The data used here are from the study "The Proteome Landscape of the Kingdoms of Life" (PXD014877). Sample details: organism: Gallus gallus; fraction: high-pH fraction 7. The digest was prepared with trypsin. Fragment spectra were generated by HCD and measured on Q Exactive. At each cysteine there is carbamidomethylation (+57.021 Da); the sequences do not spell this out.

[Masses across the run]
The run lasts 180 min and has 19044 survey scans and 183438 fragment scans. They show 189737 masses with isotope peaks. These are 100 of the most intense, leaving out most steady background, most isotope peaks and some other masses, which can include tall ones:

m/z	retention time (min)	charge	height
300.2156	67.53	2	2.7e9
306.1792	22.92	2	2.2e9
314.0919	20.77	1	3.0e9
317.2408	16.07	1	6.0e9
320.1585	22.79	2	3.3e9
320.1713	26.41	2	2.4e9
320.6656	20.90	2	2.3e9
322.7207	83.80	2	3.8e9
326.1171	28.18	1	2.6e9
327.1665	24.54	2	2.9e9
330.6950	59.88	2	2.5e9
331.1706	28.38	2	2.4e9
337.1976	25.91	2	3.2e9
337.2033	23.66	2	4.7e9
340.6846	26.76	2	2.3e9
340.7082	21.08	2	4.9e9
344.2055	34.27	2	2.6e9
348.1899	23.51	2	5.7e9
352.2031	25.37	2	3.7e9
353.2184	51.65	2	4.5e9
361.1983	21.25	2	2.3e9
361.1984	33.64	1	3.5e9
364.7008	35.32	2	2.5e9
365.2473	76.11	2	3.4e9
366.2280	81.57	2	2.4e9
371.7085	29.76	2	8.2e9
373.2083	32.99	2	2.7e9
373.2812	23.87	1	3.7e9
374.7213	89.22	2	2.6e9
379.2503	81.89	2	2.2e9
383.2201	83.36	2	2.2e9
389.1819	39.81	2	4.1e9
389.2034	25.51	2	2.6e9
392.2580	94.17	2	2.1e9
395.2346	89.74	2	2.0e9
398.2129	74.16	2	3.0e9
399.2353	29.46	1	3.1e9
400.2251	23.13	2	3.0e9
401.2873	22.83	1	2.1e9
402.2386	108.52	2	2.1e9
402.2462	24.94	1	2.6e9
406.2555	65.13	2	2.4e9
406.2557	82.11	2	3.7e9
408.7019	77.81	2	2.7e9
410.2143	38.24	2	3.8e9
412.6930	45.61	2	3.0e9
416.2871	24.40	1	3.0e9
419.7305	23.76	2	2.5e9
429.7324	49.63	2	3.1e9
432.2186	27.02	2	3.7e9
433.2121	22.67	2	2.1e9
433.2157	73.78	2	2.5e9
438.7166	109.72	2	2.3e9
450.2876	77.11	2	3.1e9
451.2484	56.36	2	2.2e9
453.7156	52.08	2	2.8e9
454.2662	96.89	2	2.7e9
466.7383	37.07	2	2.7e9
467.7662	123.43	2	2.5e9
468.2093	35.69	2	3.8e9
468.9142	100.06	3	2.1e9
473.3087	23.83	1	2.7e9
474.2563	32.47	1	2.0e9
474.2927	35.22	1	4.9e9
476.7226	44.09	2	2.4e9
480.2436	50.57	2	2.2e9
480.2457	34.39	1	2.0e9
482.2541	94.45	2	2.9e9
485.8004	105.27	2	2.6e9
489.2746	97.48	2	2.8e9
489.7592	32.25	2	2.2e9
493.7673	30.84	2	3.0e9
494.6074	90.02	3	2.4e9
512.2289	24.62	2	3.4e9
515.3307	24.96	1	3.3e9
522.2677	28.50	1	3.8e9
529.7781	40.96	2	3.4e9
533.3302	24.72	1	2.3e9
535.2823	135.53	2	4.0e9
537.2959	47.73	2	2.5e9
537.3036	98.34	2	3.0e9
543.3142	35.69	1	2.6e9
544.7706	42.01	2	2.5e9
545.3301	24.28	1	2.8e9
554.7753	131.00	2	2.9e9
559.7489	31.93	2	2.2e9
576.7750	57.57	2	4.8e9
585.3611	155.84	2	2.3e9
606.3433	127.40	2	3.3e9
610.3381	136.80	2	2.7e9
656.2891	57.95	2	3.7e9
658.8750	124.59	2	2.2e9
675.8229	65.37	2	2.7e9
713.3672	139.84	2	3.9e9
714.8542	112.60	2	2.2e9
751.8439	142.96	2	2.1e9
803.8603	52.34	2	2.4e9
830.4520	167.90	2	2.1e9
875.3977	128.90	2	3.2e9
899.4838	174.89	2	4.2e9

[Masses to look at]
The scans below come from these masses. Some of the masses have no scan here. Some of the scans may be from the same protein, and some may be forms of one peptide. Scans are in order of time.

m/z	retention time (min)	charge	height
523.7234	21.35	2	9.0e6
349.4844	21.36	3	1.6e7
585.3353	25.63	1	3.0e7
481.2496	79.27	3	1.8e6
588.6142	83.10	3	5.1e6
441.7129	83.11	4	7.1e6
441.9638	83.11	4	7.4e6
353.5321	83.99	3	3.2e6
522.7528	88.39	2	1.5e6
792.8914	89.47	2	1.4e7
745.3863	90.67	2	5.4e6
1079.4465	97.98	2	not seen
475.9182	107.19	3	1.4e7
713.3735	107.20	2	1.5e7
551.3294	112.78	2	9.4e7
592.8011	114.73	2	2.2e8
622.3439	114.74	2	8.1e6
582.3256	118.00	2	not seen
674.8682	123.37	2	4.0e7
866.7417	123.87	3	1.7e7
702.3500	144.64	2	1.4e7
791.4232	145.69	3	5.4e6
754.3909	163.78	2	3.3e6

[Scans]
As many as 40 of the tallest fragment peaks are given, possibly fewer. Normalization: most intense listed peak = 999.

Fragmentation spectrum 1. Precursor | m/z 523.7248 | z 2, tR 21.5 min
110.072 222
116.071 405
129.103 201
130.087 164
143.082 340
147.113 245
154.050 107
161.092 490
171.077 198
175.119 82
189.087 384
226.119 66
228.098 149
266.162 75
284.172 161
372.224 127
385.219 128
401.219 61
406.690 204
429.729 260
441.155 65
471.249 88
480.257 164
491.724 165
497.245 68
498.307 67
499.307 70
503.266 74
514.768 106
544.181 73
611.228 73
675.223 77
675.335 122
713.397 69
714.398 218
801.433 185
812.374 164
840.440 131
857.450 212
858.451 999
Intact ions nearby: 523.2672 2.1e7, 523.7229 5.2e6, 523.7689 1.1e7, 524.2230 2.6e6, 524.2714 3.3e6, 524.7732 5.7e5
Fragment assignments:
| m/z | ion |
|---|---|
| 147.113 | y1 |
| 372.224 | y3 |
| 503.266 | y4 |
| 812.374 | y7 |
| 406.690 | y7++ |
| 544.181 | b5 |
| 675.223 | b6 |
| 129.103 | y1-H2O |
| 130.087 | y1-NH3 |
| 171.077 | b2-CH4SO |
| 611.228 | b6-CH4SO |
| 491.724 | parent-CH4SO++ |
| 110.072 | imm H |
Peptide matches:
1) SM[+15.9949]HGDMPQK [99%]
Protein: Eukaryotic initiation factor 4A-III (EIF4A3, Q5ZM36) (or a close relative)

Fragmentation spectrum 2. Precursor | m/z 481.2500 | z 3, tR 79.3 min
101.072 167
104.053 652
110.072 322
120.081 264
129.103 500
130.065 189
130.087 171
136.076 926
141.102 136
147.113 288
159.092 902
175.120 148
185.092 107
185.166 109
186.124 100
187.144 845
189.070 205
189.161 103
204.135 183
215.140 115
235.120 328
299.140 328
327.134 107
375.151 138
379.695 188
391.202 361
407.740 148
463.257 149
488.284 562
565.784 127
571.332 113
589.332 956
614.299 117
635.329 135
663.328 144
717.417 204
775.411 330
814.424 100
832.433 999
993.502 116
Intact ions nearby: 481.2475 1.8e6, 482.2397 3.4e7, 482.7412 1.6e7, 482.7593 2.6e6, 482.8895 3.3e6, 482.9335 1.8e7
Fragment assignments:
| m/z | ion |
|---|---|
| 147.113 | y1 |
| 993.502 | y8 |
| 565.784 | y9++ |
| 614.299 | y10++ |
| 215.140 | b2 |
| 129.103 | y1-H2O |
| 130.087 | y1-NH3 |
| 187.144 | a2 |
| 104.053 | imm M |
| 110.072 | imm H |
Peptide matches:
1) TLPHEILEM[+15.9949]TNK [70%]
2) anything else [30%]
Protein: Eukaryotic initiation factor 4A-III (EIF4A3, Q5ZM36), if the peptide is right

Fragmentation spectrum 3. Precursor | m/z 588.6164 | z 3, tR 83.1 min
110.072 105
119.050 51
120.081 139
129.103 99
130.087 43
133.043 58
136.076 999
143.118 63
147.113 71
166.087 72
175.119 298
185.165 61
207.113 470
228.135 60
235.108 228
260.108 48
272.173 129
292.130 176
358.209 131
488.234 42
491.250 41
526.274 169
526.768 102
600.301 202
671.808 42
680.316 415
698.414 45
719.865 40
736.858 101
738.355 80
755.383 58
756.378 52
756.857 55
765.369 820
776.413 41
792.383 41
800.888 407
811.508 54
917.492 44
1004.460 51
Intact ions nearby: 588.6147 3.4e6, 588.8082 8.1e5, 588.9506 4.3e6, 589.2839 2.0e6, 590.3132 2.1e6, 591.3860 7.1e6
Fragment assignments:
| m/z | ion |
|---|---|
| 175.119 | y1 |
| 526.274 | y4 |
| 738.355 | y6 |
| 491.250 | y8++ |
| 526.768 | y9++ |
| 600.301 | y10++ |
| 680.316 | y11++ |
| 736.858 | y12++ |
| 765.369 | y13++ |
| 800.888 | y14++ |
| 235.108 | b2 |
| 292.130 | b3 |
| 671.808 | y11-NH3++ |
| 756.857 | y13-NH3++ |
| 207.113 | a2 |
| 110.072 | imm H |
| 120.081 | imm F |
| 133.043 | imm C(cam) |
| 136.076 | imm Y |
Peptide matches:
1) YAGLCFASRPDVHDR [99%]
Protein: DNA polymerase (POLD1, A0A8V0X331)

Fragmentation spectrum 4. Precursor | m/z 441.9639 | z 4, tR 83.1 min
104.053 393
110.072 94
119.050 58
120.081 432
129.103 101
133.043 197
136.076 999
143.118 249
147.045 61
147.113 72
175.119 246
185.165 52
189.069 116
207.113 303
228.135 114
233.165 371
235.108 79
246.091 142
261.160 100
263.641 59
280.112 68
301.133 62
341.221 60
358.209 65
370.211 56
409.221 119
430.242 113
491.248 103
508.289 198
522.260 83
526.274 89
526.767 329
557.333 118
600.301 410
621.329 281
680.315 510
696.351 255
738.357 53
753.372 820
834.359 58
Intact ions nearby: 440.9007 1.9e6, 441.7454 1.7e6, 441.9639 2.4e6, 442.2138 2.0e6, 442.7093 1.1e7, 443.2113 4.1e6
Fragment assignments:
| m/z | ion |
|---|---|
| 175.119 | y1 |
| 526.274 | y4 |
| 263.641 | y4++ |
| 738.357 | y6 |
| 491.248 | y8++ |
| 526.767 | y9++ |
| 600.301 | y10++ |
| 680.315 | y11++ |
| 235.108 | b2 |
| 207.113 | a2 |
| 110.072 | imm H |
| 120.081 | imm F |
| 133.043 | imm C(cam) |
| 136.076 | imm Y |
Peptide matches:
1) YAGLCFASRPDVHDR via the M+1 peak [99%]
Protein: DNA polymerase (POLD1, A0A8V0X331)

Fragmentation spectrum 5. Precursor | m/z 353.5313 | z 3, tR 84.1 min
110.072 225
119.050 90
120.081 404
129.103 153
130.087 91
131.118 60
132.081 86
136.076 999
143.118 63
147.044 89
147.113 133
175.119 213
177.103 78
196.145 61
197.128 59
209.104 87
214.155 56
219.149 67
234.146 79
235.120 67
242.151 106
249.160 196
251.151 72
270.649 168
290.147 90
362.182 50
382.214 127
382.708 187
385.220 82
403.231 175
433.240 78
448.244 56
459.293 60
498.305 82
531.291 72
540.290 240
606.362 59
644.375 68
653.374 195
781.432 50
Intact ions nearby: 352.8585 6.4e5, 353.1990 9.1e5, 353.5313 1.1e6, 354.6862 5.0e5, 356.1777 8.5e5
Fragment assignments:
| m/z | ion |
|---|---|
| 175.119 | y1 |
| 290.147 | y2 |
| 403.231 | y3 |
| 540.290 | y4 |
| 270.649 | y4++ |
| 653.374 | y5 |
| 781.432 | y6 |
| 385.220 | y3-H2O |
| 382.214 | y6-H2O++ |
| 382.708 | y6-NH3++ |
| 249.160 | a2 |
| 214.155 | internal IQ-CO |
| 242.151 | internal IQ |
| 251.151 | internal LH |
| 110.072 | imm H |
| 136.076 | imm Y |
Peptide matches:
1) YIQLHLDR via the M+1 peak [99%]
Protein: Unconventional myosin-XIX (MYO19, A0A8V1AME4)

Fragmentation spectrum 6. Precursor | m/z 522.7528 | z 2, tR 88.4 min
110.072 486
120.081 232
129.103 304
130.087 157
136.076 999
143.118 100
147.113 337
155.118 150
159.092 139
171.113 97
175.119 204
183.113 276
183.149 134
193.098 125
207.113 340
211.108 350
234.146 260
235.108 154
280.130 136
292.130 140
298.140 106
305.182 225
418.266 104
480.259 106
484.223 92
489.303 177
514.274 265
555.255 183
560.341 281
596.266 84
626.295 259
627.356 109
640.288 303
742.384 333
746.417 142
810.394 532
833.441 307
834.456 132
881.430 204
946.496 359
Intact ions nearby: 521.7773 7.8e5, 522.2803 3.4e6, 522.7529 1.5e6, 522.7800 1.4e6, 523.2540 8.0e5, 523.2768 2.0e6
Compared with scan 3, this peptide measures about 719.34 Da lighter. The peaks in common include that scan's b2, b3 and y1.
Fragment assignments:
| m/z | ion |
|---|---|
| 175.119 | y1 |
| 480.259 | y4 |
| 640.288 | y5 |
| 810.394 | y7 |
| 881.430 | y8 |
| 235.108 | b2 |
| 292.130 | b3 |
| 207.113 | a2 |
| 120.081 | imm F |
| 136.076 | imm Y |
Peptide matches:
1) YAGLCFASR [99%]
Protein: DNA polymerase (POLD1, A0A8V0X331)

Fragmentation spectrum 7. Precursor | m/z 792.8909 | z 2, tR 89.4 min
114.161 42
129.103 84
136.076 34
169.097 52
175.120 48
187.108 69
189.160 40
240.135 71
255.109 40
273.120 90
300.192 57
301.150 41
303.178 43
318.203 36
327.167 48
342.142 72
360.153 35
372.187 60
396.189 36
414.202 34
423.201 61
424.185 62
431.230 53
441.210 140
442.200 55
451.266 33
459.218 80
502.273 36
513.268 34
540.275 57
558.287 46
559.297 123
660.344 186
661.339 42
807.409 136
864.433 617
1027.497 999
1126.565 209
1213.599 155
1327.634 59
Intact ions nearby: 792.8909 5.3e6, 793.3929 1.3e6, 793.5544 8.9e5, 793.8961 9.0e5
Fragment assignments:
| m/z | ion |
|---|---|
| 175.120 | y1 |
| 303.178 | y3 |
| 431.230 | y4 |
| 502.273 | y5 |
| 559.297 | y6 |
| 660.344 | y7 |
| 807.409 | y8 |
| 864.433 | y9 |
| 1027.497 | y10 |
| 1126.565 | y11 |
| 1213.599 | y12 |
| 1327.634 | y13 |
| 187.108 | b2 |
| 372.187 | b4 |
| 459.218 | b5 |
| 558.287 | b6 |
| 414.202 | y4-NH3 |
| 169.097 | b2-H2O |
| 240.135 | b3-H2O |
| 441.210 | b5-H2O |
| 442.200 | b5-NH3 |
| 540.275 | b6-H2O |
| 255.109 | internal SAN-H2O |
| 273.120 | internal SAN |
| 301.150 | internal NSV |
| 360.153 | internal SANS |
| 136.076 | imm Y |
Peptide matches:
1) VSANSVYGFTGAQAGR [99%]
Protein: DNA polymerase (POLD1, A0A8V0X331)

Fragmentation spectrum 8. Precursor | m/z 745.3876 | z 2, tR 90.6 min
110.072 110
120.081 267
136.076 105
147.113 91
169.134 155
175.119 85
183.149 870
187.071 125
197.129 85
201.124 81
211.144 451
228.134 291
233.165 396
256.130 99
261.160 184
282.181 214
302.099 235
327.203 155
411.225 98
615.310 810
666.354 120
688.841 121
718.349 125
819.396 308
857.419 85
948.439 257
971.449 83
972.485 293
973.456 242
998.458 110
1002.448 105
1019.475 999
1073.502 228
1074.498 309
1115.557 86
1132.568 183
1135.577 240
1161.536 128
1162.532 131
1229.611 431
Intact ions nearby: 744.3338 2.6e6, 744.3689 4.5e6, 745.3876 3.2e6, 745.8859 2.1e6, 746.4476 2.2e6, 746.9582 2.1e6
Fragment assignments:
| m/z | ion |
|---|---|
| 147.113 | y1 |
| 718.349 | y6 |
| 819.396 | y7 |
| 948.439 | y8 |
| 1019.475 | y9 |
| 1132.568 | y10 |
| 1229.611 | y11 |
| 615.310 | y11++ |
| 688.841 | y12++ |
| 261.160 | b2 |
| 1002.448 | y9-NH3 |
| 233.165 | a2 |
| 183.149 | internal PI-CO |
| 211.144 | internal PI |
| 282.181 | internal PIA |
| 411.225 | internal PIAE |
| 120.081 | imm F |
Peptide matches:
1) LFPIAETNQNNTK [99%]
Protein: Unconventional myosin-XIX (MYO19, A0A8V1AME4)

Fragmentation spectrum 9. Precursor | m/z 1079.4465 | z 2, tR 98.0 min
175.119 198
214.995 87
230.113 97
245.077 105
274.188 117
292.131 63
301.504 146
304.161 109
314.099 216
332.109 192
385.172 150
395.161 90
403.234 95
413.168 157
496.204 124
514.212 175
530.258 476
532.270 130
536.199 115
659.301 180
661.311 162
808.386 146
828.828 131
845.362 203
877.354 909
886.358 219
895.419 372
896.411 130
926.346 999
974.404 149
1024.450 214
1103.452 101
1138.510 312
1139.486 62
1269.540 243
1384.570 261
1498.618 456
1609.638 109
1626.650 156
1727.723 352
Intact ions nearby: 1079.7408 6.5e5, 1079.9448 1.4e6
Fragment assignments:
| m/z | ion |
|---|---|
| 175.119 | y1 |
| 274.188 | y2 |
| 403.234 | y3 |
| 532.270 | y4 |
| 661.311 | y5 |
| 808.386 | y6 |
| 895.419 | y7 |
| 1024.450 | y8 |
| 1138.510 | y9 |
| 1269.540 | y10 |
| 1384.570 | y11 |
| 1498.618 | y12 |
| 1727.723 | y14 |
| 245.077 | b2 |
| 332.109 | b3 |
| 1609.638 | y13-NH3 |
| 314.099 | b3-H2O |
| 413.168 | b4-H2O |
| 514.212 | b5-H2O |
| 230.113 | internal TQ |
Peptide matches:
1) EDSVTQNDMNESFEEEVR [99%]
Protein: Unconventional myosin-XIX (MYO19, A0A8V1AME4)

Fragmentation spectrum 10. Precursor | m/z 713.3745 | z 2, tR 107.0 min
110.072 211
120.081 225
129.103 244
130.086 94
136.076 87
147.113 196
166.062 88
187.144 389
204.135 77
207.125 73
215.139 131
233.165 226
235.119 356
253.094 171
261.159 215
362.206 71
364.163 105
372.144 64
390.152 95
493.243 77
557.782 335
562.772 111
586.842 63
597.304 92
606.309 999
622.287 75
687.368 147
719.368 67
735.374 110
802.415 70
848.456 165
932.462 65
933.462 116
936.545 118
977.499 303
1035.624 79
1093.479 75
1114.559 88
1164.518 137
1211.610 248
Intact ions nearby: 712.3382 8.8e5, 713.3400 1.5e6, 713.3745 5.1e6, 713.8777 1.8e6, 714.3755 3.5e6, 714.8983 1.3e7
Fragment assignments:
| m/z | ion |
|---|---|
| 147.113 | y1 |
| 261.159 | y2 |
| 362.206 | y3 |
| 493.243 | y4 |
| 622.287 | y5 |
| 735.374 | y6 |
| 848.456 | y7 |
| 977.499 | y8 |
| 1114.559 | y9 |
| 557.782 | y9++ |
| 1211.610 | y10 |
| 606.309 | y10++ |
| 215.139 | b2 |
| 129.103 | y1-H2O |
| 130.086 | y1-NH3 |
| 597.304 | y10-H2O++ |
| 187.144 | a2 |
| 207.125 | internal PH-CO |
| 235.119 | internal PH |
| 364.163 | internal PHE |
| 719.368 | internal PHEILE |
| 110.072 | imm H |
Peptide matches:
1) TLPHEILEMTNK [99%]
Protein: Eukaryotic initiation factor 4A-III (EIF4A3, Q5ZM36)

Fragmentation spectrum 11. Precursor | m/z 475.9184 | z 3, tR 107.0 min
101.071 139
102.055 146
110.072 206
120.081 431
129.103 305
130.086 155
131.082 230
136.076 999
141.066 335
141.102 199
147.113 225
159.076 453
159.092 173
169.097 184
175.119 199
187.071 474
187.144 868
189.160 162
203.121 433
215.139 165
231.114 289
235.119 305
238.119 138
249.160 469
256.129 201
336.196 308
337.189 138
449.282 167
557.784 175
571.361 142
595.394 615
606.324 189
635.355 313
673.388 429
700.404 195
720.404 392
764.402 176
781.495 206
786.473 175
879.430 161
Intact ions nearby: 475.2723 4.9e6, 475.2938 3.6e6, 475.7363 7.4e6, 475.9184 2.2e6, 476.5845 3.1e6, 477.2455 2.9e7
Same neutral mass as scan 10, at another charge and at about the same time. Recurring here: that scan's b2, y1 and y9++.
Fragment assignments:
| m/z | ion |
|---|---|
| 147.113 | y1 |
| 131.082 | y2++ |
| 557.784 | y9++ |
| 215.139 | b2 |
| 129.103 | y1-H2O |
| 130.086 | y1-NH3 |
| 238.119 | y4-H2O++ |
| 337.189 | b6-H2O++ |
| 187.144 | a2 |
| 102.055 | imm E |
| 110.072 | imm H |
Peptide matches:
1) TLPHEILEMTNK [55%]
2) anything else [45%]
Protein: Eukaryotic initiation factor 4A-III (EIF4A3, Q5ZM36), if the peptide is right

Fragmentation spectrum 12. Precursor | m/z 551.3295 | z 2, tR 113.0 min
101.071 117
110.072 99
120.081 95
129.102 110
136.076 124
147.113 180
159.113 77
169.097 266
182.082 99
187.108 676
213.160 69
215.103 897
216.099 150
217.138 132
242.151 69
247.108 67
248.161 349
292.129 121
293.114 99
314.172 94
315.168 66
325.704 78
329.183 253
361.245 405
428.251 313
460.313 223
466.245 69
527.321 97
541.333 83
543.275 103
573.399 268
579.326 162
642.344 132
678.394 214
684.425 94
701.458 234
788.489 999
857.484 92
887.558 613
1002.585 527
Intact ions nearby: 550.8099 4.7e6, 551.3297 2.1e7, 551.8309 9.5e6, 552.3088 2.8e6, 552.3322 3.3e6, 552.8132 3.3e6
Fragment assignments:
| m/z | ion |
|---|---|
| 147.113 | y1 |
| 248.161 | y2 |
| 361.245 | y3 |
| 460.313 | y4 |
| 573.399 | y5 |
| 701.458 | y6 |
| 788.489 | y7 |
| 887.558 | y8 |
| 1002.585 | y9 |
| 215.103 | b2 |
| 314.172 | b3 |
| 642.344 | b6 |
| 129.102 | y1-H2O |
| 684.425 | y6-NH3 |
| 187.108 | a2 |
| 213.160 | internal LV |
| 216.099 | internal SQ |
| 242.151 | internal QL |
| 315.168 | internal VSQ |
| 329.183 | internal SQL |
| 428.251 | internal VSQL |
| 101.071 | imm Q |
Peptide matches:
1) VDVSQLVITK [99%]
Protein: DNA polymerase (POLD1, A0A8V0X331)

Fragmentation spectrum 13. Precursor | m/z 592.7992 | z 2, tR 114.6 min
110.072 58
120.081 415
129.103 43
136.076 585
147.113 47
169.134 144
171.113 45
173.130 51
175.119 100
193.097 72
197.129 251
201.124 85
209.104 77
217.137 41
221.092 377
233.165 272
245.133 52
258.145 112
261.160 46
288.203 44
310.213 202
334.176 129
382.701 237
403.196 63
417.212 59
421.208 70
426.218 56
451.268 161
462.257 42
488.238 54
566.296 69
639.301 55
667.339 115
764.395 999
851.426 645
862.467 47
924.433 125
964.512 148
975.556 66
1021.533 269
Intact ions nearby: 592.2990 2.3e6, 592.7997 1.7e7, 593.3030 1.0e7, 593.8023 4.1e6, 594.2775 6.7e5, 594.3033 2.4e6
Fragment assignments:
| m/z | ion |
|---|---|
| 175.119 | y1 |
| 288.203 | y2 |
| 451.268 | y3 |
| 566.296 | y4 |
| 667.339 | y5 |
| 764.395 | y6 |
| 382.701 | y6++ |
| 851.426 | y7 |
| 426.218 | y7++ |
| 964.512 | y8 |
| 1021.533 | y9 |
| 221.092 | b2 |
| 334.176 | b3 |
| 421.208 | b4 |
| 417.212 | y7-H2O++ |
| 403.196 | b4-H2O |
| 193.097 | a2 |
| 171.113 | internal GL |
| 173.130 | internal LS-CO |
| 201.124 | internal LS |
| 258.145 | internal GLS |
| 136.076 | imm Y |
Peptide matches:
1) YGLSPTDYIR [99%]
Protein: DNA polymerase (POLD1, A0A8V0X331)

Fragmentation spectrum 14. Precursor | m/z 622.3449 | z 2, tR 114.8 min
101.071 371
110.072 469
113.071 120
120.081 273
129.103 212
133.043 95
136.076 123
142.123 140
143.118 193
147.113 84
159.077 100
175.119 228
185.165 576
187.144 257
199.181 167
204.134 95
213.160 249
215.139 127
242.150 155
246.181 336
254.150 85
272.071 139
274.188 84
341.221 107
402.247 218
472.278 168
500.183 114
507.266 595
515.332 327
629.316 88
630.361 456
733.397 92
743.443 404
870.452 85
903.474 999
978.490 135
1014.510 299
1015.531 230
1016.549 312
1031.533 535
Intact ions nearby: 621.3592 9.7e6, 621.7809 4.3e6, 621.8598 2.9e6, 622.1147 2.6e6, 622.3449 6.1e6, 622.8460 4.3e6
Fragment assignments:
| m/z | ion |
|---|---|
| 175.119 | y1 |
| 274.188 | y2 |
| 402.247 | y3 |
| 515.332 | y4 |
| 630.361 | y5 |
| 743.443 | y6 |
| 903.474 | y7 |
| 1031.533 | y8 |
| 213.160 | b2 |
| 341.221 | b3 |
| 1014.510 | y8-NH3 |
| 507.266 | y8-H2O++ |
| 185.165 | a2 |
| 242.150 | internal LQ |
| 101.071 | imm Q |
| 133.043 | imm C(cam) |
Peptide matches:
1) VLQCLDIQVR [99%]
Protein: Eukaryotic initiation factor 4A-III (EIF4A3, Q5ZM36)

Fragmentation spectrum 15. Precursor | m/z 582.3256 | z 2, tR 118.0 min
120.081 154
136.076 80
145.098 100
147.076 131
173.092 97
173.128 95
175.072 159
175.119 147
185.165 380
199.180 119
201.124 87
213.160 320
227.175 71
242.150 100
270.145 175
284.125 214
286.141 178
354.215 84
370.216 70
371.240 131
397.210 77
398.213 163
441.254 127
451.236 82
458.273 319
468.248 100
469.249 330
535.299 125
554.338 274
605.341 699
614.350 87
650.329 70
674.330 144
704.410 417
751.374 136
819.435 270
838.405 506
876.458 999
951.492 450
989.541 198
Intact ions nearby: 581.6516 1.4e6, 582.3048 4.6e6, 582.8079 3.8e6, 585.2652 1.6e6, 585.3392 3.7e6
Fragment assignments:
| m/z | ion |
|---|---|
| 175.119 | y1 |
| 535.299 | y4 |
| 650.329 | y5 |
| 751.374 | y6 |
| 838.405 | y7 |
| 951.492 | y8 |
| 213.160 | b2 |
| 989.541 | b9 |
| 185.165 | a2 |
Peptide matches:
1) VLISTDVW[+3.9949]AR [85%]
2) anything else [15%]
Protein: Eukaryotic initiation factor 4A-III (EIF4A3, Q5ZM36) (or a close relative)

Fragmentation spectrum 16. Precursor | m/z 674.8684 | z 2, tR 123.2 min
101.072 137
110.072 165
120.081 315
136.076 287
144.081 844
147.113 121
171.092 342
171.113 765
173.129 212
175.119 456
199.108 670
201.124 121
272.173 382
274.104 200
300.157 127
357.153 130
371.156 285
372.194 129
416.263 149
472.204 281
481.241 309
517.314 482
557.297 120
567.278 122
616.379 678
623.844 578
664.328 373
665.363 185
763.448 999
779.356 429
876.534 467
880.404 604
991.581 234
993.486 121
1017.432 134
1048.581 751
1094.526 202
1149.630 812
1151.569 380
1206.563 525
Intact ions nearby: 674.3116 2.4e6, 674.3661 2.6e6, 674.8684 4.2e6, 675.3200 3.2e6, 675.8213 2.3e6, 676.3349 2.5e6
Fragment assignments:
| m/z | ion |
|---|---|
| 175.119 | y1 |
| 416.263 | y4 |
| 517.314 | y5 |
| 616.379 | y6 |
| 763.448 | y7 |
| 876.534 | y8 |
| 1048.581 | y10 |
| 1149.630 | y11 |
| 623.844 | y12++ |
| 199.108 | b2 |
| 300.157 | b3 |
| 472.204 | b5 |
| 567.278 | b6-H2O |
| 171.113 | a2 |
| 665.363 | parent-H2O++ |
| 173.129 | internal VT-CO |
| 201.124 | internal VT |
| 274.104 | internal TGD |
| 371.156 | internal PTGD |
| 120.081 | imm F |
Peptide matches:
1) TPTGDLFVTAAVR via the M+1 peak [99%]
Protein: DNA polymerase (POLD1, A0A8V0X331)

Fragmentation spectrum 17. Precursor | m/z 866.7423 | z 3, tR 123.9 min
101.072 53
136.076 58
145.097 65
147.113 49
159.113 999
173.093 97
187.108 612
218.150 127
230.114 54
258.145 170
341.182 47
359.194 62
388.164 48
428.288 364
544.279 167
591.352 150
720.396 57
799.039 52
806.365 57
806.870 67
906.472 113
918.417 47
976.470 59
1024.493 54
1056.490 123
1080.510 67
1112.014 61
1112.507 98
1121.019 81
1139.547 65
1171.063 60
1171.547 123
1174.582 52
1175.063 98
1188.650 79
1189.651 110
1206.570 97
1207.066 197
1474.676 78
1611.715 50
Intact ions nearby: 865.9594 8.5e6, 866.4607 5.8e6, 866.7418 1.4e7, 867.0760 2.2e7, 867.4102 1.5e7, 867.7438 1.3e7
Fragment assignments: -
Peptide matches: unknown

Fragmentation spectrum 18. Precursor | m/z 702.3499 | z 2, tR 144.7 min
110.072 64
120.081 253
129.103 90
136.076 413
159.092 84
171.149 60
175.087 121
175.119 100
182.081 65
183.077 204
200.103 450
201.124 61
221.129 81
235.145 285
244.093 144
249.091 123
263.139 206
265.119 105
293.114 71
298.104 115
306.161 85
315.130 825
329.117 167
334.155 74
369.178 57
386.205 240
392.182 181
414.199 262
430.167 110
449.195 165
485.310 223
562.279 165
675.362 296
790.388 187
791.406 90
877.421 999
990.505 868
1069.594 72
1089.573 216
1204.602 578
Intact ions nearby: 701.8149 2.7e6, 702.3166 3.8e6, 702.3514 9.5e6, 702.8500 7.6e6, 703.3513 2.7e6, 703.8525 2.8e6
Fragment assignments:
| m/z | ion |
|---|---|
| 175.119 | y1 |
| 449.195 | y3 |
| 562.279 | y4 |
| 675.362 | y5 |
| 790.388 | y6 |
| 877.421 | y7 |
| 990.505 | y8 |
| 1089.573 | y9 |
| 1204.602 | y10 |
| 200.103 | b2 |
| 315.130 | b3 |
| 414.199 | b4 |
| 183.077 | b2-NH3 |
| 298.104 | b3-NH3 |
| 386.205 | a4 |
| 201.124 | internal IS |
| 244.093 | internal QD |
Peptide matches:
1) AQDVISDLLCNR [99%]
Protein: DNA polymerase (POLD1, A0A8V0X331)

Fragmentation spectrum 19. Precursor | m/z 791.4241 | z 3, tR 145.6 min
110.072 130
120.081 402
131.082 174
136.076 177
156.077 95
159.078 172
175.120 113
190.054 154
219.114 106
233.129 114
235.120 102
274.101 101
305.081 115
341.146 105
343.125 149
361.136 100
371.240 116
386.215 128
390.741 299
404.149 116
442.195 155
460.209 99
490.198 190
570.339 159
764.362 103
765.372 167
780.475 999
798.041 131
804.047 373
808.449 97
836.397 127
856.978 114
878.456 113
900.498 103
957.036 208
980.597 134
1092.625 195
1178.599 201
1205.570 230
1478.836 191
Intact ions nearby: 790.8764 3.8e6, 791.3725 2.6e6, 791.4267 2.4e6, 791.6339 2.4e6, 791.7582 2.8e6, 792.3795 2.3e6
Fragment assignments:
| m/z | ion |
|---|---|
| 175.120 | y1 |
| 371.240 | y3 |
| 570.339 | y5 |
| 780.475 | y7 |
| 390.741 | y7++ |
| 980.597 | y9 |
| 1478.836 | y14 |
| 808.449 | y15++ |
| 856.978 | y16++ |
| 900.498 | y17++ |
| 957.036 | y18++ |
| 159.078 | b2 |
| 274.101 | b3 |
| 361.136 | b4 |
| 460.209 | b5 |
| 343.125 | b4-H2O |
| 442.195 | b5-H2O |
| 131.082 | a2 |
| 235.120 | internal PH |
| 110.072 | imm H |
Peptide matches:
1) SADSVLSPHPSSNLSLPLAQPVR [99%]
Protein: KASH domain-containing protein (A0A8V0XFG4)

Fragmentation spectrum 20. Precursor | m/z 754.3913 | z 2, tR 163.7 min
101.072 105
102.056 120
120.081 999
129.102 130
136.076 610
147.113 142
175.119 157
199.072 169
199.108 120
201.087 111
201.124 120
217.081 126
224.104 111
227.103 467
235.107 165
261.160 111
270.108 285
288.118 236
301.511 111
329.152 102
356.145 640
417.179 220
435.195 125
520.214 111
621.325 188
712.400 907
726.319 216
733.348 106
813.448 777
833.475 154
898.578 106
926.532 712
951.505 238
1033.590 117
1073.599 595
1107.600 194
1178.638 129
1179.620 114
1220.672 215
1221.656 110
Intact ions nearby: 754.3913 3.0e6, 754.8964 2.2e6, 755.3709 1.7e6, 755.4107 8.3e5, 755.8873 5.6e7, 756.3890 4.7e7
Fragment assignments:
| m/z | ion |
|---|---|
| 175.119 | y1 |
| 712.400 | y6 |
| 813.448 | y7 |
| 926.532 | y8 |
| 1073.599 | y9 |
| 1220.672 | y10 |
| 217.081 | b2 |
| 288.118 | b3 |
| 199.072 | b2-H2O |
| 270.108 | b3-H2O |
| 417.179 | b4-H2O |
| 102.056 | a1 |
| 199.108 | internal TP |
| 227.103 | internal PE |
| 261.160 | internal FL |
| 120.081 | imm F |
Peptide matches:
1) ESAFFLTPELTPR [99%]
Protein: MDM2 binding protein (MTBP, A0A8V0YAU3)

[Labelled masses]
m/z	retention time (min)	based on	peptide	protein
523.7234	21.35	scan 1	SM[+15.9949]HGDMPQK	EIF4A3 (or a close relative)
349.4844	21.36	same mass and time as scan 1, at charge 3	SM[+15.9949]HGDMPQK	EIF4A3 (or a close relative)
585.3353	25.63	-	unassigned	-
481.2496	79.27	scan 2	TLPHEILEM[+15.9949]TNK (uncertain)	EIF4A3, if the peptide is right
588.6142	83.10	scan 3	YAGLCFASRPDVHDR	POLD1
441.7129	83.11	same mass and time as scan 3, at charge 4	YAGLCFASRPDVHDR	POLD1
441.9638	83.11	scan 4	YAGLCFASRPDVHDR via the M+1 peak	POLD1
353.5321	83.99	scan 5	YIQLHLDR via the M+1 peak	MYO19
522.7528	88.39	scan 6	YAGLCFASR	POLD1
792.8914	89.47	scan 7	VSANSVYGFTGAQAGR	POLD1
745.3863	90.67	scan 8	LFPIAETNQNNTK	MYO19
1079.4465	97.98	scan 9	EDSVTQNDMNESFEEEVR	MYO19
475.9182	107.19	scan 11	TLPHEILEMTNK (uncertain)	EIF4A3, if the peptide is right
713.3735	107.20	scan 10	TLPHEILEMTNK	EIF4A3
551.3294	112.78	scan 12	VDVSQLVITK	POLD1
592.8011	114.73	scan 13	YGLSPTDYIR	POLD1
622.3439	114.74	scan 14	VLQCLDIQVR	EIF4A3
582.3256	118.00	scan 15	VLISTDVW[+3.9949]AR	EIF4A3 (or a close relative)
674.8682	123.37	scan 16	TPTGDLFVTAAVR via the M+1 peak	POLD1
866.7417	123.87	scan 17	unassigned	-
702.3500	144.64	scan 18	AQDVISDLLCNR	POLD1
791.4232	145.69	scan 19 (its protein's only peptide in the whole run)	SADSVLSPHPSSNLSLPLAQPVR	KASH domain-containing protein (A0A8V0XFG4) (rests on one peptide)
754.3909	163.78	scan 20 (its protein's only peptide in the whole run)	ESAFFLTPELTPR	MTBP (rests on one peptide)

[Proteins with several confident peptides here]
- Scans 1, 10, 14 and 15: 4 peptides of Eukaryotic initiation factor 4A-III (EIF4A3, Q5ZM36). These scans cover residues 97-106, 221-232, 307-315 and 331-340 of its 412 residues. 2 of the peptides could also come from a close relative. Scans 2 and 11 may belong here too.
- Scans 3, 4, 6, 7, 12, 13, 16 and 18: 7 peptides of DNA polymerase (POLD1, A0A8V0X331). These scans cover residues 220-242, 285-300, 399-413 and 454-475 of its 519 residues.
- Scans 5, 8 and 9: 3 peptides of Unconventional myosin-XIX (MYO19, A0A8V1AME4). These scans cover residues 10-27, 201-208 and 572-584 of its 962 residues.